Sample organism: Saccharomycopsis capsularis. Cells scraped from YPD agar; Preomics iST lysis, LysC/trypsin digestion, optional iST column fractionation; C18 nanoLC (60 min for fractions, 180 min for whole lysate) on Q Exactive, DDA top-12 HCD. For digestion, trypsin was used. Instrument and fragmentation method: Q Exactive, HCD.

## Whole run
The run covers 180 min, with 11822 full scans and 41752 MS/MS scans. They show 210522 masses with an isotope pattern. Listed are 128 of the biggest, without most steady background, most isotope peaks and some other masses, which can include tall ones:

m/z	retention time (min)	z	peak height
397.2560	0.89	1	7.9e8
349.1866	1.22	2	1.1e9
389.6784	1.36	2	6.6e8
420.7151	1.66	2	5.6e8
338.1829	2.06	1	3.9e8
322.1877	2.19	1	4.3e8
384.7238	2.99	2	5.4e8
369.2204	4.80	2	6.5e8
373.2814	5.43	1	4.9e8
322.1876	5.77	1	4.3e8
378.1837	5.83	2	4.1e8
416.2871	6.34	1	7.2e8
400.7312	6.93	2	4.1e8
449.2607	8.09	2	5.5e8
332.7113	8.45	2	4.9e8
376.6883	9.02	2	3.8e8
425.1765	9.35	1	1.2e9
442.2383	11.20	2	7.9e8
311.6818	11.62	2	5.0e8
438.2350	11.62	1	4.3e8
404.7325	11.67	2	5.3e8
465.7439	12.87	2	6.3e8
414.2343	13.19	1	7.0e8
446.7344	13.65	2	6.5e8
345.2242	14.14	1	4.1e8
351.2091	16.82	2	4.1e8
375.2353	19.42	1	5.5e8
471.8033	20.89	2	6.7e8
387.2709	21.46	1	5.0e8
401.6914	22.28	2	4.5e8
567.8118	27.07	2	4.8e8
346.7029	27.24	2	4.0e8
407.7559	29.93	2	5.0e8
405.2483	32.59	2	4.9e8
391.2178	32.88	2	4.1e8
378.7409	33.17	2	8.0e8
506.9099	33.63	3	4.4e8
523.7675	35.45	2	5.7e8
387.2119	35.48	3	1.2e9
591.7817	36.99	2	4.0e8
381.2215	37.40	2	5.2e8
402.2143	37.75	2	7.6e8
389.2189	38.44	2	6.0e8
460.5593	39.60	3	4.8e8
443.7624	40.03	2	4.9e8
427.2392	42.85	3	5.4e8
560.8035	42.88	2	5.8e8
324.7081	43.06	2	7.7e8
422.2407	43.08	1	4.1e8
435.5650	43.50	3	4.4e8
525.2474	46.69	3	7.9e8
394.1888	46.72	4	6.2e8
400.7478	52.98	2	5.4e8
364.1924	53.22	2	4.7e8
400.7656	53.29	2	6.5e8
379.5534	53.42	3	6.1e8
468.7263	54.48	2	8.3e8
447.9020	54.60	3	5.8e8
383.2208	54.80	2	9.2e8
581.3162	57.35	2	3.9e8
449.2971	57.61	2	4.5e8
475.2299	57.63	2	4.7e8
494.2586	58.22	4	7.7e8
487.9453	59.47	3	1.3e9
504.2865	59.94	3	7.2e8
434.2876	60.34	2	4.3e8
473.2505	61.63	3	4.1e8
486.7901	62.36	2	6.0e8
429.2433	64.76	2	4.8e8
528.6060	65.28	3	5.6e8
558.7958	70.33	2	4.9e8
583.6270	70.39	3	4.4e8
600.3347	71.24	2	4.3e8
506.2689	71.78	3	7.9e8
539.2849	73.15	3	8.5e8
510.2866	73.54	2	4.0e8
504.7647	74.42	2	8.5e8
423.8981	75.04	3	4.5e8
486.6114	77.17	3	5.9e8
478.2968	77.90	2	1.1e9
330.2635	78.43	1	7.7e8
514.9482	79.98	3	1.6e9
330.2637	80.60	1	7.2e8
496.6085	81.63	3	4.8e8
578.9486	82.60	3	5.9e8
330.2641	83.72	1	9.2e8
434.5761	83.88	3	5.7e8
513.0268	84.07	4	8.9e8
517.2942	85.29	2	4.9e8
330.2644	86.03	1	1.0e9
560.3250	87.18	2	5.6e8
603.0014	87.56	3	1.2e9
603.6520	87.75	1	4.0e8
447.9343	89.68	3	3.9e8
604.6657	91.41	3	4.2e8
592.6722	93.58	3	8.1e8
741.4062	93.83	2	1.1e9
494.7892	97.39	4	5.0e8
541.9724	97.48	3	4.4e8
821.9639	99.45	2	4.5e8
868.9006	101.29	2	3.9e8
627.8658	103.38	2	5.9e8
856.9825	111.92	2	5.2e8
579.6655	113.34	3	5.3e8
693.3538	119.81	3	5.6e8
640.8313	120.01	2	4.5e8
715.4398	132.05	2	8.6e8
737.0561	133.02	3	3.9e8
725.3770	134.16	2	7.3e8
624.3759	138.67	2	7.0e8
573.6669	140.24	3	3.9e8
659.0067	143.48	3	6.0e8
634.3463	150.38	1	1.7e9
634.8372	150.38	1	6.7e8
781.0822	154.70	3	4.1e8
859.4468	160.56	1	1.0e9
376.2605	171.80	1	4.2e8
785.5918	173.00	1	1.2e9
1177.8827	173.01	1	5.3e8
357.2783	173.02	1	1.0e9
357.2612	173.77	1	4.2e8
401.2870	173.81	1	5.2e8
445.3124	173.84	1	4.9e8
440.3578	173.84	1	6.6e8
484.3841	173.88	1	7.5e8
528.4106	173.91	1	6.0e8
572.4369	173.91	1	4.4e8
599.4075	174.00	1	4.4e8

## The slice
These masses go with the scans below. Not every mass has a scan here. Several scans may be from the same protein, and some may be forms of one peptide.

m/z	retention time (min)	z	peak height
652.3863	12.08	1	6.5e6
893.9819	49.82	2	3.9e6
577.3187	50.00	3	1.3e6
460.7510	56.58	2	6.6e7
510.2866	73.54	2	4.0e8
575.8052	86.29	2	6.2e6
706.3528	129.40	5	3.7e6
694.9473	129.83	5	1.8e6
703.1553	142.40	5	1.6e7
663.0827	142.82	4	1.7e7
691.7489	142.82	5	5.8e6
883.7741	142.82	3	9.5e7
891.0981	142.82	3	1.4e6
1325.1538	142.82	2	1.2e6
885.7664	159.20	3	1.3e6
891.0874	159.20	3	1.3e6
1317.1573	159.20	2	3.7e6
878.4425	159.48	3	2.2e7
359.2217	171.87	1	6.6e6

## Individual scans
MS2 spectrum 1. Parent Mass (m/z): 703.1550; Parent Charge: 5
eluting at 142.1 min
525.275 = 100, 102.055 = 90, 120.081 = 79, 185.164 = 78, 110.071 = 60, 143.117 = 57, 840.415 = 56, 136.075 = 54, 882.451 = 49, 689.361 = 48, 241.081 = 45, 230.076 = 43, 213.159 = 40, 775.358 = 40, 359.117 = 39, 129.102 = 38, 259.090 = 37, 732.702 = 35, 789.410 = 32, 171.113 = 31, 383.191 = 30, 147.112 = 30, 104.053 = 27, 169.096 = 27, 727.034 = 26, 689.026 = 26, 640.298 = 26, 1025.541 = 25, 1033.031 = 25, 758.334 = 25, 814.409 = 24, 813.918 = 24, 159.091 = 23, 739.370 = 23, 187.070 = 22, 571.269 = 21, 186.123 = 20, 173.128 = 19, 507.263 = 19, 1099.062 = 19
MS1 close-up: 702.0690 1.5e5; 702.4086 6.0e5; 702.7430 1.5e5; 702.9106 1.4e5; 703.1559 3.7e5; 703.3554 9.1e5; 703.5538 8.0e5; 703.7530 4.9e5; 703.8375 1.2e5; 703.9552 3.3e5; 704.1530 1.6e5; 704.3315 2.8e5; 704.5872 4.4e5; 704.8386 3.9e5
Labelled peaks: {"147.112": "y1+", "525.275": "y5+", "640.298": "y6+", "739.370": "y7+", "840.415": "y8+", "1025.541": "y9+", "813.918": "y15++", "882.451": "y16++", "1033.031": "y19++", "689.026": "y19+++", "732.702": "y20+++", "789.410": "y22+++", "213.159": "b2+", "571.269": "b5+", "775.358": "b7+", "129.102": "y1-H2O+", "507.263": "y5-H2O+", "758.334": "b7-NH3+", "185.164": "a2+", "143.117": "GI-CO internal", "171.113": "GI internal", "187.070": "EG internal", "230.076": "ND internal", "241.081": "EE-H2O internal", "259.090": "EE internal", "359.117": "NDE internal", "102.055": "immonium E", "104.053": "immonium M", "110.071": "immonium H", "120.081": "immonium F", "689.361": "y19+++ iso1"}
Putative peptide: VINDEFGIEEGLMTTVHSITATQK(cam)TVDGPSHK, tentative

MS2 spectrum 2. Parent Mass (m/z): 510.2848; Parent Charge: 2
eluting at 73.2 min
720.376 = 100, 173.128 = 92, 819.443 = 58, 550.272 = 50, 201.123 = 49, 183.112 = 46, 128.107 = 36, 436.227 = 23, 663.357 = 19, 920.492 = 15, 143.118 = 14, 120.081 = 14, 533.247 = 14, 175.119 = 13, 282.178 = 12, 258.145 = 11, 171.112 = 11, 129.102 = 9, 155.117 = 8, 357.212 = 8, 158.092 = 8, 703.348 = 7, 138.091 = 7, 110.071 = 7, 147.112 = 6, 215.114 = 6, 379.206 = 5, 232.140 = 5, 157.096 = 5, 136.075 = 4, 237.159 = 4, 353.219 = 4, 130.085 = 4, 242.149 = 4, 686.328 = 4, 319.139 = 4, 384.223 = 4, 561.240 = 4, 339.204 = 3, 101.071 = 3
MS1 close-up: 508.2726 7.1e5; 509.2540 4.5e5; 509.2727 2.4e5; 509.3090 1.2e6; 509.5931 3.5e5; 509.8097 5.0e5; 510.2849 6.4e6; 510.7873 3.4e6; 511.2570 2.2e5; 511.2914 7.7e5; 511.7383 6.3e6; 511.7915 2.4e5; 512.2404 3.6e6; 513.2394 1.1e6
Labelled peaks: {"175.119": "y1+", "232.140": "y2+", "379.206": "y3+", "436.227": "y4+", "550.272": "y5+", "663.357": "y6+", "720.376": "y7+", "819.443": "y8+", "920.492": "y9+", "201.123": "b2+", "357.212": "b4+", "158.092": "y1-NH3+", "215.114": "y2-NH3+", "533.247": "y5-NH3+", "703.348": "y7-NH3+", "183.112": "b2-H2O+", "282.178": "b3-H2O+", "339.204": "b4-H2O+", "173.128": "a2+", "129.102": "VG-CO internal", "143.118": "GI-CO internal", "157.096": "VG internal", "171.112": "GI internal", "258.145": "TVG internal", "319.139": "NGF internal", "384.223": "VGIN internal", "120.081": "immonium F"}
Putative peptide: VTVGINGFGR, confident

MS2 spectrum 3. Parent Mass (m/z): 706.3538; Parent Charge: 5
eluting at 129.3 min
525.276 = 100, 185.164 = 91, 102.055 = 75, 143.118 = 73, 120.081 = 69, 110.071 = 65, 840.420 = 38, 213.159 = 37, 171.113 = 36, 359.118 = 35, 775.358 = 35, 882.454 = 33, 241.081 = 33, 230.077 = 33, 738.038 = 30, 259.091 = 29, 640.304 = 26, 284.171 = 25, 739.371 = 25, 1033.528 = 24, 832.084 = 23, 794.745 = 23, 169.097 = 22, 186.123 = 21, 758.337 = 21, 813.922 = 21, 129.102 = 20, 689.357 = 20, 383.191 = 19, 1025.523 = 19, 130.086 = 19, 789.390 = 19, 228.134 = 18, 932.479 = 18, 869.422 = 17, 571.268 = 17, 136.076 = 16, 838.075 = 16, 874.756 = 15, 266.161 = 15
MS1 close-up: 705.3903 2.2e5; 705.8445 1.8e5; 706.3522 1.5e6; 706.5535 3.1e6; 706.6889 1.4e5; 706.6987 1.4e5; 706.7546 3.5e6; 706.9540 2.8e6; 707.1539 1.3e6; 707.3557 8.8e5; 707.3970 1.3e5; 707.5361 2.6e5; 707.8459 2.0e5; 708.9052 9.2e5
Labelled peaks: {"284.171": "y2+", "525.276": "y5+", "640.304": "y6+", "739.371": "y7+", "840.420": "y8+", "813.922": "y15++", "882.454": "y16++", "738.038": "y20+++", "794.745": "y22+++", "213.159": "b2+", "571.268": "b5+", "775.358": "b7+", "129.102": "y1-H2O+", "130.086": "y1-NH3+", "266.161": "y2-H2O+", "758.337": "b7-NH3+", "185.164": "a2+", "143.118": "GI-CO internal", "171.113": "GI internal", "228.134": "IN internal", "230.077": "ND internal", "241.081": "EE-H2O internal", "259.091": "EE internal", "359.118": "NDE internal", "102.055": "immonium E", "110.071": "immonium H", "120.081": "immonium F"}
Putative peptide: VINDEFGIEEGLM(ox)TTVHSITATQK(cam)TVDGPSHK, doubtful

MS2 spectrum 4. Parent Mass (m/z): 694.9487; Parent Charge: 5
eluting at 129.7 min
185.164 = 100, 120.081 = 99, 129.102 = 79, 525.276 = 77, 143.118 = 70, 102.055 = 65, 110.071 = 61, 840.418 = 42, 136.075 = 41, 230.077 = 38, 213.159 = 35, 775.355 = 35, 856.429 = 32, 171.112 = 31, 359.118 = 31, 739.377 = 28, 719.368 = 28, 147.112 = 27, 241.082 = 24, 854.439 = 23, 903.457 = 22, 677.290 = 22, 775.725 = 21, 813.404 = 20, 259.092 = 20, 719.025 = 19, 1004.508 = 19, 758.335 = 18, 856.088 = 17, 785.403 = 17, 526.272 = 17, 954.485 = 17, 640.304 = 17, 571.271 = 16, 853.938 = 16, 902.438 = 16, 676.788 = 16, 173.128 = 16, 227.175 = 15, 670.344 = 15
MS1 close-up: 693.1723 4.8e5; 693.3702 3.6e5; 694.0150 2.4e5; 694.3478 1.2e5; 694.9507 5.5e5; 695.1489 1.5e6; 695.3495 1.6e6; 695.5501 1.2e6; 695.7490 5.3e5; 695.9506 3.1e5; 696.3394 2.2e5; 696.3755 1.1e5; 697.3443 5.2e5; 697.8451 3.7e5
Labelled peaks: {"147.112": "y1+", "525.276": "y5+", "640.304": "y6+", "739.377": "y7+", "840.418": "y8+", "785.403": "y15++", "853.938": "y16++", "1004.508": "y19++", "719.025": "y20+++", "775.725": "y22+++", "213.159": "b2+", "571.271": "b5+", "775.355": "b7+", "129.102": "y1-H2O+", "758.335": "b7-NH3+", "185.164": "a2+", "143.118": "GI-CO internal", "171.112": "GI internal", "230.077": "ND internal", "241.082": "EE-H2O internal", "259.092": "EE internal", "359.118": "NDE internal", "102.055": "immonium E", "110.071": "immonium H", "120.081": "immonium F", "854.439": "y16++ iso1"}
Putative peptide: VINDEFGIEEGLM(ox)TTVHSITATQKTVDGPSHK, fairly confident

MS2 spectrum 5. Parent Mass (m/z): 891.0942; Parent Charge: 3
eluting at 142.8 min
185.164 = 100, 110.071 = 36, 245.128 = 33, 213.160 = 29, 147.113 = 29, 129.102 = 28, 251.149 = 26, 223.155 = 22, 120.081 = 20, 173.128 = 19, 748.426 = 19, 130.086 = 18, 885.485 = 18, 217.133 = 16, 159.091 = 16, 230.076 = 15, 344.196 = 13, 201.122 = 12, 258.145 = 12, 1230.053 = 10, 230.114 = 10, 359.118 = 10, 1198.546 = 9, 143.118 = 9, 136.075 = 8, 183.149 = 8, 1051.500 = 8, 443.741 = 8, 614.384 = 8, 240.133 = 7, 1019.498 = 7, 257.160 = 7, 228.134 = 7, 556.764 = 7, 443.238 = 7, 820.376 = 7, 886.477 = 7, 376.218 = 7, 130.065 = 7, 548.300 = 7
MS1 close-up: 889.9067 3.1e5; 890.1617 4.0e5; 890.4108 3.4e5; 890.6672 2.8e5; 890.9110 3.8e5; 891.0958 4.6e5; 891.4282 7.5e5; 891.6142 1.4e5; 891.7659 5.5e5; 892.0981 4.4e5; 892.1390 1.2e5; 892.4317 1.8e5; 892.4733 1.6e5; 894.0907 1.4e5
Labelled peaks: {"147.113": "y1+", "376.218": "y3+", "548.300": "y5+", "748.426": "y7+", "885.485": "y8+", "443.238": "y8++", "1230.053": "y22++", "820.376": "y22+++", "213.160": "b2+", "129.102": "y1-H2O+", "130.086": "y1-NH3+", "257.160": "y2-H2O+", "258.145": "y2-NH3+", "185.164": "a2+", "173.128": "TV-CO internal", "201.122": "TV internal", "228.134": "IN internal", "230.076": "ND internal", "230.114": "TQ internal", "359.118": "NDE internal", "110.071": "immonium H", "120.081": "immonium F", "443.741": "y8++ iso1"}
Putative peptide: VINDEFGIEEGLMTTVHSITATQK, carrying a potassium ion in place of a proton (+37.956 Da) at an undetermined site, tentative

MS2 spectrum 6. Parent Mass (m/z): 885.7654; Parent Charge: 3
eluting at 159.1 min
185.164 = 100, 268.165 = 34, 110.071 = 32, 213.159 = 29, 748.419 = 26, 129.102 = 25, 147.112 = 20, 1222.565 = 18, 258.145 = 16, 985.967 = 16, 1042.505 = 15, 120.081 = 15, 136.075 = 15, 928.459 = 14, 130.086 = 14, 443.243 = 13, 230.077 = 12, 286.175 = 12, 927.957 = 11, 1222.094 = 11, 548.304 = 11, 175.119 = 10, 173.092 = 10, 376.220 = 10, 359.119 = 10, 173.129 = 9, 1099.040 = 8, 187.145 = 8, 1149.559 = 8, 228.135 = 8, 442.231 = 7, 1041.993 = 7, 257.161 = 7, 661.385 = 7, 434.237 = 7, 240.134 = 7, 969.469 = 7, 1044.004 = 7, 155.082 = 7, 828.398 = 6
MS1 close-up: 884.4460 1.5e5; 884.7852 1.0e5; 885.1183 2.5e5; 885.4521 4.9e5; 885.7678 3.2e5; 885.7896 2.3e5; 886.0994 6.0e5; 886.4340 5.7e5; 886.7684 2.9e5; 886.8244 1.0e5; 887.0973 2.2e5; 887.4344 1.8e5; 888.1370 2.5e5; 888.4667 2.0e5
Labelled peaks: {"147.112": "y1+", "376.220": "y3+", "548.304": "y5+", "661.385": "y6+", "748.419": "y7+", "443.243": "y8++", "969.469": "y18++", "213.159": "b2+", "442.231": "b4+", "129.102": "y1-H2O+", "130.086": "y1-NH3+", "257.161": "y2-H2O+", "258.145": "y2-NH3+", "434.237": "y8-H2O++", "1099.040": "y20-NH3++", "185.164": "a2+", "155.082": "TA-H2O internal", "173.092": "TA internal", "228.135": "IN internal", "230.077": "ND internal", "268.165": "ITA-H2O internal", "286.175": "ITA internal", "359.119": "NDE internal", "110.071": "immonium H", "120.081": "immonium F"}
Putative peptide: VINDEFGIEEGLMTTVHSITATQK + a sodium ion in place of a proton (+21.982 Da) (site open), tentative

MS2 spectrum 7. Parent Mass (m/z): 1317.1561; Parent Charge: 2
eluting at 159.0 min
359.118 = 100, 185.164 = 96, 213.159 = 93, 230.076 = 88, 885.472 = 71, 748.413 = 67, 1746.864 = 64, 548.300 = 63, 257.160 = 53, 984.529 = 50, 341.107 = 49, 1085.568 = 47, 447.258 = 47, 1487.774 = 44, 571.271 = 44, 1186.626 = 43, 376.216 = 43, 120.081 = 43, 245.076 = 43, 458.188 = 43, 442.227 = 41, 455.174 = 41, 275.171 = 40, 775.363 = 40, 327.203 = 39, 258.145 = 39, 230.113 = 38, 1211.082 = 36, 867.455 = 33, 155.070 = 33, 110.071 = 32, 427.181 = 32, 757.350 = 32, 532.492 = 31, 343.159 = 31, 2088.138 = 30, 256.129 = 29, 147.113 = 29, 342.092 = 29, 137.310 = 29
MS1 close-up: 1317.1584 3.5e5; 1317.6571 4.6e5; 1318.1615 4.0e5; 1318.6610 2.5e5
Against scan 4, this peptide measures about 837.41 Da lighter. Shared peaks include that scan's b2+, b5+, b7+ and y1+.
Labelled peaks: {"147.113": "y1+", "275.171": "y2+", "376.216": "y3+", "447.258": "y4+", "548.300": "y5+", "748.413": "y7+", "885.472": "y8+", "984.529": "y9+", "1186.626": "y11+", "1487.774": "y14+", "1211.082": "y22++", "213.159": "b2+", "327.203": "b3+", "442.227": "b4+", "571.271": "b5+", "775.363": "b7+", "257.160": "y2-H2O+", "258.145": "y2-NH3+", "867.455": "y8-H2O+", "757.350": "b7-H2O+", "185.164": "a2+", "230.076": "ND internal", "230.113": "TQ internal", "245.076": "DE internal", "341.107": "NDE-H2O internal", "343.159": "IND internal", "359.118": "NDE internal", "110.071": "immonium H", "120.081": "immonium F"}
Putative peptide: VINDEFGIEEGLMTTVHSITATQK, confident

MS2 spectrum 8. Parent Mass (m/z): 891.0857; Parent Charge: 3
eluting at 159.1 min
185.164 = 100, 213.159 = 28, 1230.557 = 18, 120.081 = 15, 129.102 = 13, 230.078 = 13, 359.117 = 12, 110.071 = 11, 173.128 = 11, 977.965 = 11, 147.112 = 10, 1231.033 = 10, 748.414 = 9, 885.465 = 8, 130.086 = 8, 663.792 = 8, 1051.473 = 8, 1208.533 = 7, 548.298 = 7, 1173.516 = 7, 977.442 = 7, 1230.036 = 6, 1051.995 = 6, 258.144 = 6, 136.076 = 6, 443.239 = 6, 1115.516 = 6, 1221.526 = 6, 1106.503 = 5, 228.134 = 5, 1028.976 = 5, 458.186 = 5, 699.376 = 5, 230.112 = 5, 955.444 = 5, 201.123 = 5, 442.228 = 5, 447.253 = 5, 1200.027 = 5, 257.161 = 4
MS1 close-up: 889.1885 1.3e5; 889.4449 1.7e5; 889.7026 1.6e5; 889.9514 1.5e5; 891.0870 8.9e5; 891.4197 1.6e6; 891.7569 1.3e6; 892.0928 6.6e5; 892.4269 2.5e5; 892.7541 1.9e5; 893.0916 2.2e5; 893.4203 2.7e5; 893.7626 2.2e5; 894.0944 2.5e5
Labelled peaks: {"147.112": "y1+", "447.253": "y4+", "548.298": "y5+", "748.414": "y7+", "885.465": "y8+", "443.239": "y8++", "977.442": "y18++", "1115.516": "y20++", "1230.036": "y22++", "213.159": "b2+", "442.228": "b4+", "129.102": "y1-H2O+", "130.086": "y1-NH3+", "257.161": "y2-H2O+", "258.144": "y2-NH3+", "1106.503": "y20-H2O++", "1221.526": "y22-NH3++", "185.164": "a2+", "173.128": "TV-CO internal", "201.123": "TV internal", "228.134": "IN internal", "230.078": "ND internal", "230.112": "TQ internal", "359.117": "NDE internal", "110.071": "immonium H", "120.081": "immonium F"}
Putative peptide: VINDEFGIEEGLMTTVHSITATQK with a calcium ion in place of two protons (+37.947 Da) (unlocalised), tentative

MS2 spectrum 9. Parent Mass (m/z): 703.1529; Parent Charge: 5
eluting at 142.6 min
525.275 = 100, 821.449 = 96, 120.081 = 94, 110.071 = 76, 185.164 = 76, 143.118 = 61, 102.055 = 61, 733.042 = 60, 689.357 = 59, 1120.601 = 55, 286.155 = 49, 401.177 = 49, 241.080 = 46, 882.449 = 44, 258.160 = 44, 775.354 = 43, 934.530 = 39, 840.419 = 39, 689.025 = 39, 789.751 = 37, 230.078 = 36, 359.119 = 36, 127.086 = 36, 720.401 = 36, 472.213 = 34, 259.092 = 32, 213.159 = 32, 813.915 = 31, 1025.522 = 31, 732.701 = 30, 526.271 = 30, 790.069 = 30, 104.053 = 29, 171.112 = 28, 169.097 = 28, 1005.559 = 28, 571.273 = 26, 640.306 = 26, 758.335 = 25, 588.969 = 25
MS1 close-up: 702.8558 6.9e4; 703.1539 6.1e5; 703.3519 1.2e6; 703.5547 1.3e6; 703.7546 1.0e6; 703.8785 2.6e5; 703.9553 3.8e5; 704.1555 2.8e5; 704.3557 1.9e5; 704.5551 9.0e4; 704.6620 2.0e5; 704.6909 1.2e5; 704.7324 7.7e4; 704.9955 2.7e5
Labelled peaks: {"525.275": "y5+", "640.306": "y6+", "840.419": "y8+", "1025.522": "y9+", "813.915": "y15++", "882.449": "y16++", "689.025": "y19+++", "732.701": "y20+++", "213.159": "b2+", "571.273": "b5+", "775.354": "b7+", "758.335": "b7-NH3+", "185.164": "a2+", "143.118": "GI-CO internal", "171.112": "GI internal", "230.078": "ND internal", "241.080": "EE-H2O internal", "259.092": "EE internal", "359.119": "NDE internal", "102.055": "immonium E", "104.053": "immonium M", "110.071": "immonium H", "120.081": "immonium F", "689.357": "y19+++ iso1", "733.042": "y20+++ iso1"}
Putative peptide: VINDEFGIEEGLMTTVHSITATQK(cam)TVDGPSHK, tentative

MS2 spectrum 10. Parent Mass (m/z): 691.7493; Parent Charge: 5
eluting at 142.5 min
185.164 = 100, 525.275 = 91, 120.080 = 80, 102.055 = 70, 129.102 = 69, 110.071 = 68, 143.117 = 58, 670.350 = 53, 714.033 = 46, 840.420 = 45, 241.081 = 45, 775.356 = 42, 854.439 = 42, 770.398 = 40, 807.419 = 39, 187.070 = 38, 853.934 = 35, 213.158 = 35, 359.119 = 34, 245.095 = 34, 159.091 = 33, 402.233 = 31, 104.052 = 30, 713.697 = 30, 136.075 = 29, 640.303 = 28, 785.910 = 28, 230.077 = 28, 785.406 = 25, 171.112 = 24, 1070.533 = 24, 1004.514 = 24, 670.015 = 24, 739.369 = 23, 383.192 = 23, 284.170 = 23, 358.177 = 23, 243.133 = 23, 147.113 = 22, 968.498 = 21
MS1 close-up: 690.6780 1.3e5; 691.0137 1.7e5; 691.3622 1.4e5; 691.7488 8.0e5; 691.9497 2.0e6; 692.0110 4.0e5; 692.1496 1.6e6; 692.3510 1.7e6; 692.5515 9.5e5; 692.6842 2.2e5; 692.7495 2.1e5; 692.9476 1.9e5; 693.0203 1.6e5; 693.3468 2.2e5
Against scan 4, this peptide measures about 16.00 Da lighter. Recurring here: that scan's y1+, y5+, y6+, y7+, y8+, y15++, y16++ and y19++. Shifted by that mass, divided by the ion's charge: that scan's y20+++ to 713.697, y22+++ to 770.398.
Labelled peaks: {"147.113": "y1+", "284.170": "y2+", "525.275": "y5+", "640.303": "y6+", "739.369": "y7+", "840.420": "y8+", "968.498": "y9+", "785.406": "y15++", "853.934": "y16++", "1004.514": "y19++", "670.015": "y19+++", "713.697": "y20+++", "770.398": "y22+++", "213.158": "b2+", "775.356": "b7+", "129.102": "y1-H2O+", "185.164": "a2+", "143.117": "GI-CO internal", "171.112": "GI internal", "187.070": "EG internal", "230.077": "ND internal", "243.133": "IE internal", "359.119": "NDE internal", "102.055": "immonium E", "104.052": "immonium M", "110.071": "immonium H", "120.080": "immonium F", "670.350": "y19+++ iso1", "714.033": "y20+++ iso1", "785.910": "y15++ iso1", "854.439": "y16++ iso1"}
Putative peptide: VINDEFGIEEGLMTTVHSITATQKTVDGPSHK, fairly confident

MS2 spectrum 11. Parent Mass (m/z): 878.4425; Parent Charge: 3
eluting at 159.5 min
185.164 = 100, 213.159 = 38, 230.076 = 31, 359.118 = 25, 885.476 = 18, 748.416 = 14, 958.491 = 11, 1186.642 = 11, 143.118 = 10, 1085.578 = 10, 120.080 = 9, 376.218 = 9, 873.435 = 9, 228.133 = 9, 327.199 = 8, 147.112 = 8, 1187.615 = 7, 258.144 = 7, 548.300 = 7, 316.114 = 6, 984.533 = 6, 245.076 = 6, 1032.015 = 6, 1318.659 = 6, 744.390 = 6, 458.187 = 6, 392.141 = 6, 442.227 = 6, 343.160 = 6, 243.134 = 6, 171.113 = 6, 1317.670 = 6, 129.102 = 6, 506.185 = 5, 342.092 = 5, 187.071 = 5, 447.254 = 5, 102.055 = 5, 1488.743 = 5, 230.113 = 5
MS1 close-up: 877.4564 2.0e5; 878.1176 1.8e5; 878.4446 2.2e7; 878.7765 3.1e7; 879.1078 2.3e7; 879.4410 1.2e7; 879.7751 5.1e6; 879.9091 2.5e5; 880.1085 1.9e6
The same neutral mass as scan 7, at another charge and at about the same time. Recurring here: scan 7's y1+, y3+, y4+, y5+, y7+, y8+, y9+ and y11+.
Labelled peaks: {"147.112": "y1+", "376.218": "y3+", "447.254": "y4+", "548.300": "y5+", "748.416": "y7+", "885.476": "y8+", "984.533": "y9+", "1085.578": "y10+", "1186.642": "y11+", "1317.670": "y12+", "744.390": "y14++", "873.435": "y16++", "958.491": "y18++", "1032.015": "y19++", "213.159": "b2+", "327.199": "b3+", "442.227": "b4+", "129.102": "y1-H2O+", "258.144": "y2-NH3+", "185.164": "a2+", "143.118": "GI-CO internal", "171.113": "GI internal", "187.071": "EG internal", "228.133": "IN internal", "230.076": "ND internal", "230.113": "TQ internal", "243.134": "IE internal", "245.076": "DE internal", "316.114": "EEG internal", "343.160": "IND internal", "359.118": "NDE internal", "392.141": "DEF internal", "506.185": "NDEF internal", "102.055": "immonium E", "120.080": "immonium F"}
Putative peptide: VINDEFGIEEGLMTTVHSITATQK, confident

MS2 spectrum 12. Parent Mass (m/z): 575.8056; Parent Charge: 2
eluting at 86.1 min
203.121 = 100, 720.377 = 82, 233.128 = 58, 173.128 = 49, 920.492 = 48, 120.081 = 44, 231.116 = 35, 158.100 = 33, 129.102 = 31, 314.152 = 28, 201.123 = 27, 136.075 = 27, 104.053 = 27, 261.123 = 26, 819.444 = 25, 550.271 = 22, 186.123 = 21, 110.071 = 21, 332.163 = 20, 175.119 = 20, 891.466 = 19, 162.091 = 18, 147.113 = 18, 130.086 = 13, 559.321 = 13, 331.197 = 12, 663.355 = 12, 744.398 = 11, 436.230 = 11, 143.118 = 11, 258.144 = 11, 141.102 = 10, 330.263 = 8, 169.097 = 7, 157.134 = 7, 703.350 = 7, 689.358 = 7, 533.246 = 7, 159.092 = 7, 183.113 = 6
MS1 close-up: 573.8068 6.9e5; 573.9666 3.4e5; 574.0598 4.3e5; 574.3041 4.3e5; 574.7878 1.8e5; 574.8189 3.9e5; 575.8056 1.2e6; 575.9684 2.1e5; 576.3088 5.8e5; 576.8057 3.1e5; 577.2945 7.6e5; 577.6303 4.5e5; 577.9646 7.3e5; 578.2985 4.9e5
Relative to scan 2, this peptide measures about 131.04 Da heavier. Shared peaks include scan 2's y1+, y4+, y5+, y6+, y7+, y8+ and y9+. Shifted by that mass: that scan's b2+ to 332.163 (b3+ here).
Labelled peaks: {"175.119": "y1+", "436.230": "y4+", "550.271": "y5+", "663.355": "y6+", "720.377": "y7+", "819.444": "y8+", "920.492": "y9+", "231.116": "b2+", "332.163": "b3+", "533.246": "y5-NH3+", "703.350": "y7-NH3+", "314.152": "b3-H2O+", "203.121": "a2+", "173.128": "VT-CO internal", "183.113": "VT-H2O internal", "201.123": "VT internal", "258.144": "TVG internal", "104.053": "immonium M", "120.081": "immonium F"}
Putative peptide: MVTVGINGFGR, confident

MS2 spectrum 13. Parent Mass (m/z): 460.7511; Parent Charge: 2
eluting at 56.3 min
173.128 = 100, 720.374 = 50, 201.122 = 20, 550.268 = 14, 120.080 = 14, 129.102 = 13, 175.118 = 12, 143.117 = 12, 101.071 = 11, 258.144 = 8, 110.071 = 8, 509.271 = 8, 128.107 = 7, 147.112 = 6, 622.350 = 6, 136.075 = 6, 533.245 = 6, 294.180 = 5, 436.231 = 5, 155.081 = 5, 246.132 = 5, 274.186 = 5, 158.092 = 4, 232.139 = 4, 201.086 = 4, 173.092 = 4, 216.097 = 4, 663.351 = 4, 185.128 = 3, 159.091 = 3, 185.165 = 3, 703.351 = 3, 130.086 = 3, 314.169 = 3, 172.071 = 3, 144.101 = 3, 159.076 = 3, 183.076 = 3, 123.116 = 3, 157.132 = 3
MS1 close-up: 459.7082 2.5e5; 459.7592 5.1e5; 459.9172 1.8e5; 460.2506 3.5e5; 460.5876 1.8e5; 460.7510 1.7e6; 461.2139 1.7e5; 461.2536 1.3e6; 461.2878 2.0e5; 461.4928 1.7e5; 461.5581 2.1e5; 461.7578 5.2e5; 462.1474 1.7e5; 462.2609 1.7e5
Compared with scan 2, the neutral mass is about 99.07 Da lighter. The peaks in common include that scan's y1+, y2+, y4+, y5+, y6+ and y7+. Shifted by that mass: that scan's b4+ to 258.144 (b3+ here).
Labelled peaks: {"175.118": "y1+", "232.139": "y2+", "436.231": "y4+", "550.268": "y5+", "663.351": "y6+", "720.374": "y7+", "201.122": "b2+", "258.144": "b3+", "158.092": "y1-NH3+", "533.245": "y5-NH3+", "703.351": "y7-NH3+", "173.128": "a2+", "172.071": "NG internal", "120.080": "immonium F"}
Putative peptide: TVGINGFGR, confident

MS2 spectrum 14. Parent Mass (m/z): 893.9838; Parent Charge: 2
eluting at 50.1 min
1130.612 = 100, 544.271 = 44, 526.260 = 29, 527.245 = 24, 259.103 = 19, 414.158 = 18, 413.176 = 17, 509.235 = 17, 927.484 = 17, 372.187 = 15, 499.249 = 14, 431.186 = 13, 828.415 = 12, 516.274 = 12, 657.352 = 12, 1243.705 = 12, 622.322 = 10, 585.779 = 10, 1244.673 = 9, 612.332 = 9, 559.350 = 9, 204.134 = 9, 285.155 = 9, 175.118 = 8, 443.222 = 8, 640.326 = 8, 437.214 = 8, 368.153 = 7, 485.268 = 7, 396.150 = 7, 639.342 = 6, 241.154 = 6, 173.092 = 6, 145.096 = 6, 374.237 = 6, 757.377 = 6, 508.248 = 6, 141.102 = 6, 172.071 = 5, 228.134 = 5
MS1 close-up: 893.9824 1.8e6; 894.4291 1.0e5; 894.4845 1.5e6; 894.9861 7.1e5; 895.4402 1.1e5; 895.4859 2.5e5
Labelled peaks: {"204.134": "y2+", "374.237": "y4+", "559.350": "y5+", "1130.612": "y12+", "1243.705": "y13+", "173.092": "b2+", "431.186": "b5+", "544.271": "b6+", "657.352": "b7+", "413.176": "b5-H2O+", "414.158": "b5-NH3+", "526.260": "b6-H2O+", "527.245": "b6-NH3+", "639.342": "b7-H2O+", "640.326": "b7-NH3+", "145.096": "a2+", "516.274": "a6+", "172.071": "GN internal", "228.134": "NI internal", "259.103": "SGN internal", "285.155": "GNI internal", "372.187": "SGNI internal"}
Putative peptide: TASGNIIPSSTGAAK(cam)AVGK, tentative

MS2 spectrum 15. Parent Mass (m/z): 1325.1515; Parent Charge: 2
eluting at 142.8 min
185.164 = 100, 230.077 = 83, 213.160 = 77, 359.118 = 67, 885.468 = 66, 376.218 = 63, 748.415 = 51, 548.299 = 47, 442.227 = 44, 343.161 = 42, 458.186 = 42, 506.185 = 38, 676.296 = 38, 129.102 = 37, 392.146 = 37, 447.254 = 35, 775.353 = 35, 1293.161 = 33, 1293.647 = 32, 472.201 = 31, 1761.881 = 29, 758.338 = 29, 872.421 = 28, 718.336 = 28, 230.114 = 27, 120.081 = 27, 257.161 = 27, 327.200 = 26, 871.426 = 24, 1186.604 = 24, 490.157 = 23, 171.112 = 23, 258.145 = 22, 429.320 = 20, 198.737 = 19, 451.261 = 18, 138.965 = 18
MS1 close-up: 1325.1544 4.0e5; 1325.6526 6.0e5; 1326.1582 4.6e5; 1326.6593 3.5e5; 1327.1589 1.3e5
Relative to scan 11, the neutral mass is about 15.98 Da heavier. The peaks in common include that scan's b2+, b3+, b4+, y3+, y4+, y5+, y7+ and y8+.
Labelled peaks: {"376.218": "y3+", "447.254": "y4+", "548.299": "y5+", "748.415": "y7+", "885.468": "y8+", "1761.881": "y16+", "213.160": "b2+", "327.200": "b3+", "442.227": "b4+", "718.336": "b6+", "775.353": "b7+", "129.102": "y1-H2O+", "257.161": "y2-H2O+", "258.145": "y2-NH3+", "872.421": "y16-H2O++", "758.338": "b7-NH3+", "871.426": "b8-NH3+", "185.164": "a2+", "171.112": "GI internal", "230.077": "ND internal", "230.114": "TQ internal", "343.161": "IND internal", "359.118": "NDE internal", "392.146": "DEF internal", "472.201": "INDE internal", "506.185": "NDEF internal", "120.081": "immonium F"}
Putative peptide: VINDEFGIEEGLM(ox)TTVHSITATQK, fairly confident

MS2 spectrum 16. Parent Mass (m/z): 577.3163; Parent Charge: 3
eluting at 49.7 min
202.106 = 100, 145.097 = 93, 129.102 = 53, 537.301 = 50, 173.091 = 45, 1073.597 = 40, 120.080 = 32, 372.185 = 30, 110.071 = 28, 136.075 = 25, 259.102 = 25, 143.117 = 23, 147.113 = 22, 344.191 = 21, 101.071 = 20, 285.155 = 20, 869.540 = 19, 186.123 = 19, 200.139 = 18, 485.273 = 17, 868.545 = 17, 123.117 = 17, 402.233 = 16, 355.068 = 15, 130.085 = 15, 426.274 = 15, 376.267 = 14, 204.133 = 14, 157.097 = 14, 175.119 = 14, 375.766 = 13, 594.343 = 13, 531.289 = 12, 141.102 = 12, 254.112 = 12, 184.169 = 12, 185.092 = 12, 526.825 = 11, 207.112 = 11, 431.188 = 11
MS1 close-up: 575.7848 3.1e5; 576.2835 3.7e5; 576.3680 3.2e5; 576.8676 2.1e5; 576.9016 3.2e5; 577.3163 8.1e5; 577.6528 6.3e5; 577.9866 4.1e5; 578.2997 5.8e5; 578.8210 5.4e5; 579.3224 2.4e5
Labelled peaks: {"147.113": "y1+", "204.133": "y2+", "1073.597": "y12+", "537.301": "y12++", "173.091": "b2+", "431.188": "b5+", "129.102": "y1-H2O+", "130.085": "y1-NH3+", "186.123": "y2-H2O+", "145.097": "a2+", "259.102": "SGN internal", "285.155": "GNI internal", "372.185": "SGNI internal"}
Putative peptide: TASGNIIPSSTGAAKAVGK, fairly confident

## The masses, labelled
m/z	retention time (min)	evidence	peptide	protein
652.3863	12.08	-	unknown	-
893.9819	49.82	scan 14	TASGNIIPSSTGAAK(cam)AVGK (only a guess)	Glyceraldehyde-3-phosphate dehydrogenase (A0AAV5QDP2), if the peptide is right
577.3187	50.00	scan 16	TASGNIIPSSTGAAKAVGK	Glyceraldehyde-3-phosphate dehydrogenase (A0AAV5QDP2)
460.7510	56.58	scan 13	TVGINGFGR	Glyceraldehyde-3-phosphate dehydrogenase (A0AAV5QDP2)
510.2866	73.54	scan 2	VTVGINGFGR	Glyceraldehyde-3-phosphate dehydrogenase (A0AAV5QDP2)
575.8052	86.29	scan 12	MVTVGINGFGR	Glyceraldehyde-3-phosphate dehydrogenase (A0AAV5QDP2)
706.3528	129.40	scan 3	VINDEFGIEEGLM(ox)TTVHSITATQK(cam)TVDGPSHK (only a guess)	Glyceraldehyde-3-phosphate dehydrogenase (A0AAV5QDP2), if the peptide is right
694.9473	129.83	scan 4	VINDEFGIEEGLM(ox)TTVHSITATQKTVDGPSHK	Glyceraldehyde-3-phosphate dehydrogenase (A0AAV5QDP2)
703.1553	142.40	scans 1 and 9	VINDEFGIEEGLMTTVHSITATQK(cam)TVDGPSHK (only a guess)	Glyceraldehyde-3-phosphate dehydrogenase (A0AAV5QDP2), if the peptide is right
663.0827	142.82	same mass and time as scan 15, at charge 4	VINDEFGIEEGLM(ox)TTVHSITATQK	Glyceraldehyde-3-phosphate dehydrogenase (A0AAV5QDP2)
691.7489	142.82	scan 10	VINDEFGIEEGLMTTVHSITATQKTVDGPSHK	Glyceraldehyde-3-phosphate dehydrogenase (A0AAV5QDP2)
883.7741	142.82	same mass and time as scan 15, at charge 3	VINDEFGIEEGLM(ox)TTVHSITATQK	Glyceraldehyde-3-phosphate dehydrogenase (A0AAV5QDP2)
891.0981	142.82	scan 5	VINDEFGIEEGLMTTVHSITATQK plus a potassium ion in place of a proton (+37.956 Da), site not determined (only a guess)	Glyceraldehyde-3-phosphate dehydrogenase (A0AAV5QDP2), if the peptide is right
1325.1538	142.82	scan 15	VINDEFGIEEGLM(ox)TTVHSITATQK	Glyceraldehyde-3-phosphate dehydrogenase (A0AAV5QDP2)
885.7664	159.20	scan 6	VINDEFGIEEGLMTTVHSITATQK and a sodium ion in place of a proton (+21.982 Da), position not fixed by the fragments (only a guess)	Glyceraldehyde-3-phosphate dehydrogenase (A0AAV5QDP2), if the peptide is right
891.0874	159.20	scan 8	VINDEFGIEEGLMTTVHSITATQK with a calcium ion in place of two protons (+37.947 Da); the site is not settled (only a guess)	Glyceraldehyde-3-phosphate dehydrogenase (A0AAV5QDP2), if the peptide is right
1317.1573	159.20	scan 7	VINDEFGIEEGLMTTVHSITATQK	Glyceraldehyde-3-phosphate dehydrogenase (A0AAV5QDP2)
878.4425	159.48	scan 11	VINDEFGIEEGLMTTVHSITATQK	Glyceraldehyde-3-phosphate dehydrogenase (A0AAV5QDP2)
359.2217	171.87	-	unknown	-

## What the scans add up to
- Scans 2, 4, 7, 10, 11, 12, 13, 15 and 16: 6 peptides of Glyceraldehyde-3-phosphate dehydrogenase (DASC09_001690, A0AAV5QDP2, Saccharomycopsis crataegensis). These scans cover residues 1-11, 160-191 and 198-216 of its 331 residues. Scans 1, 3, 5, 6, 8, 9 and 14 may belong here too.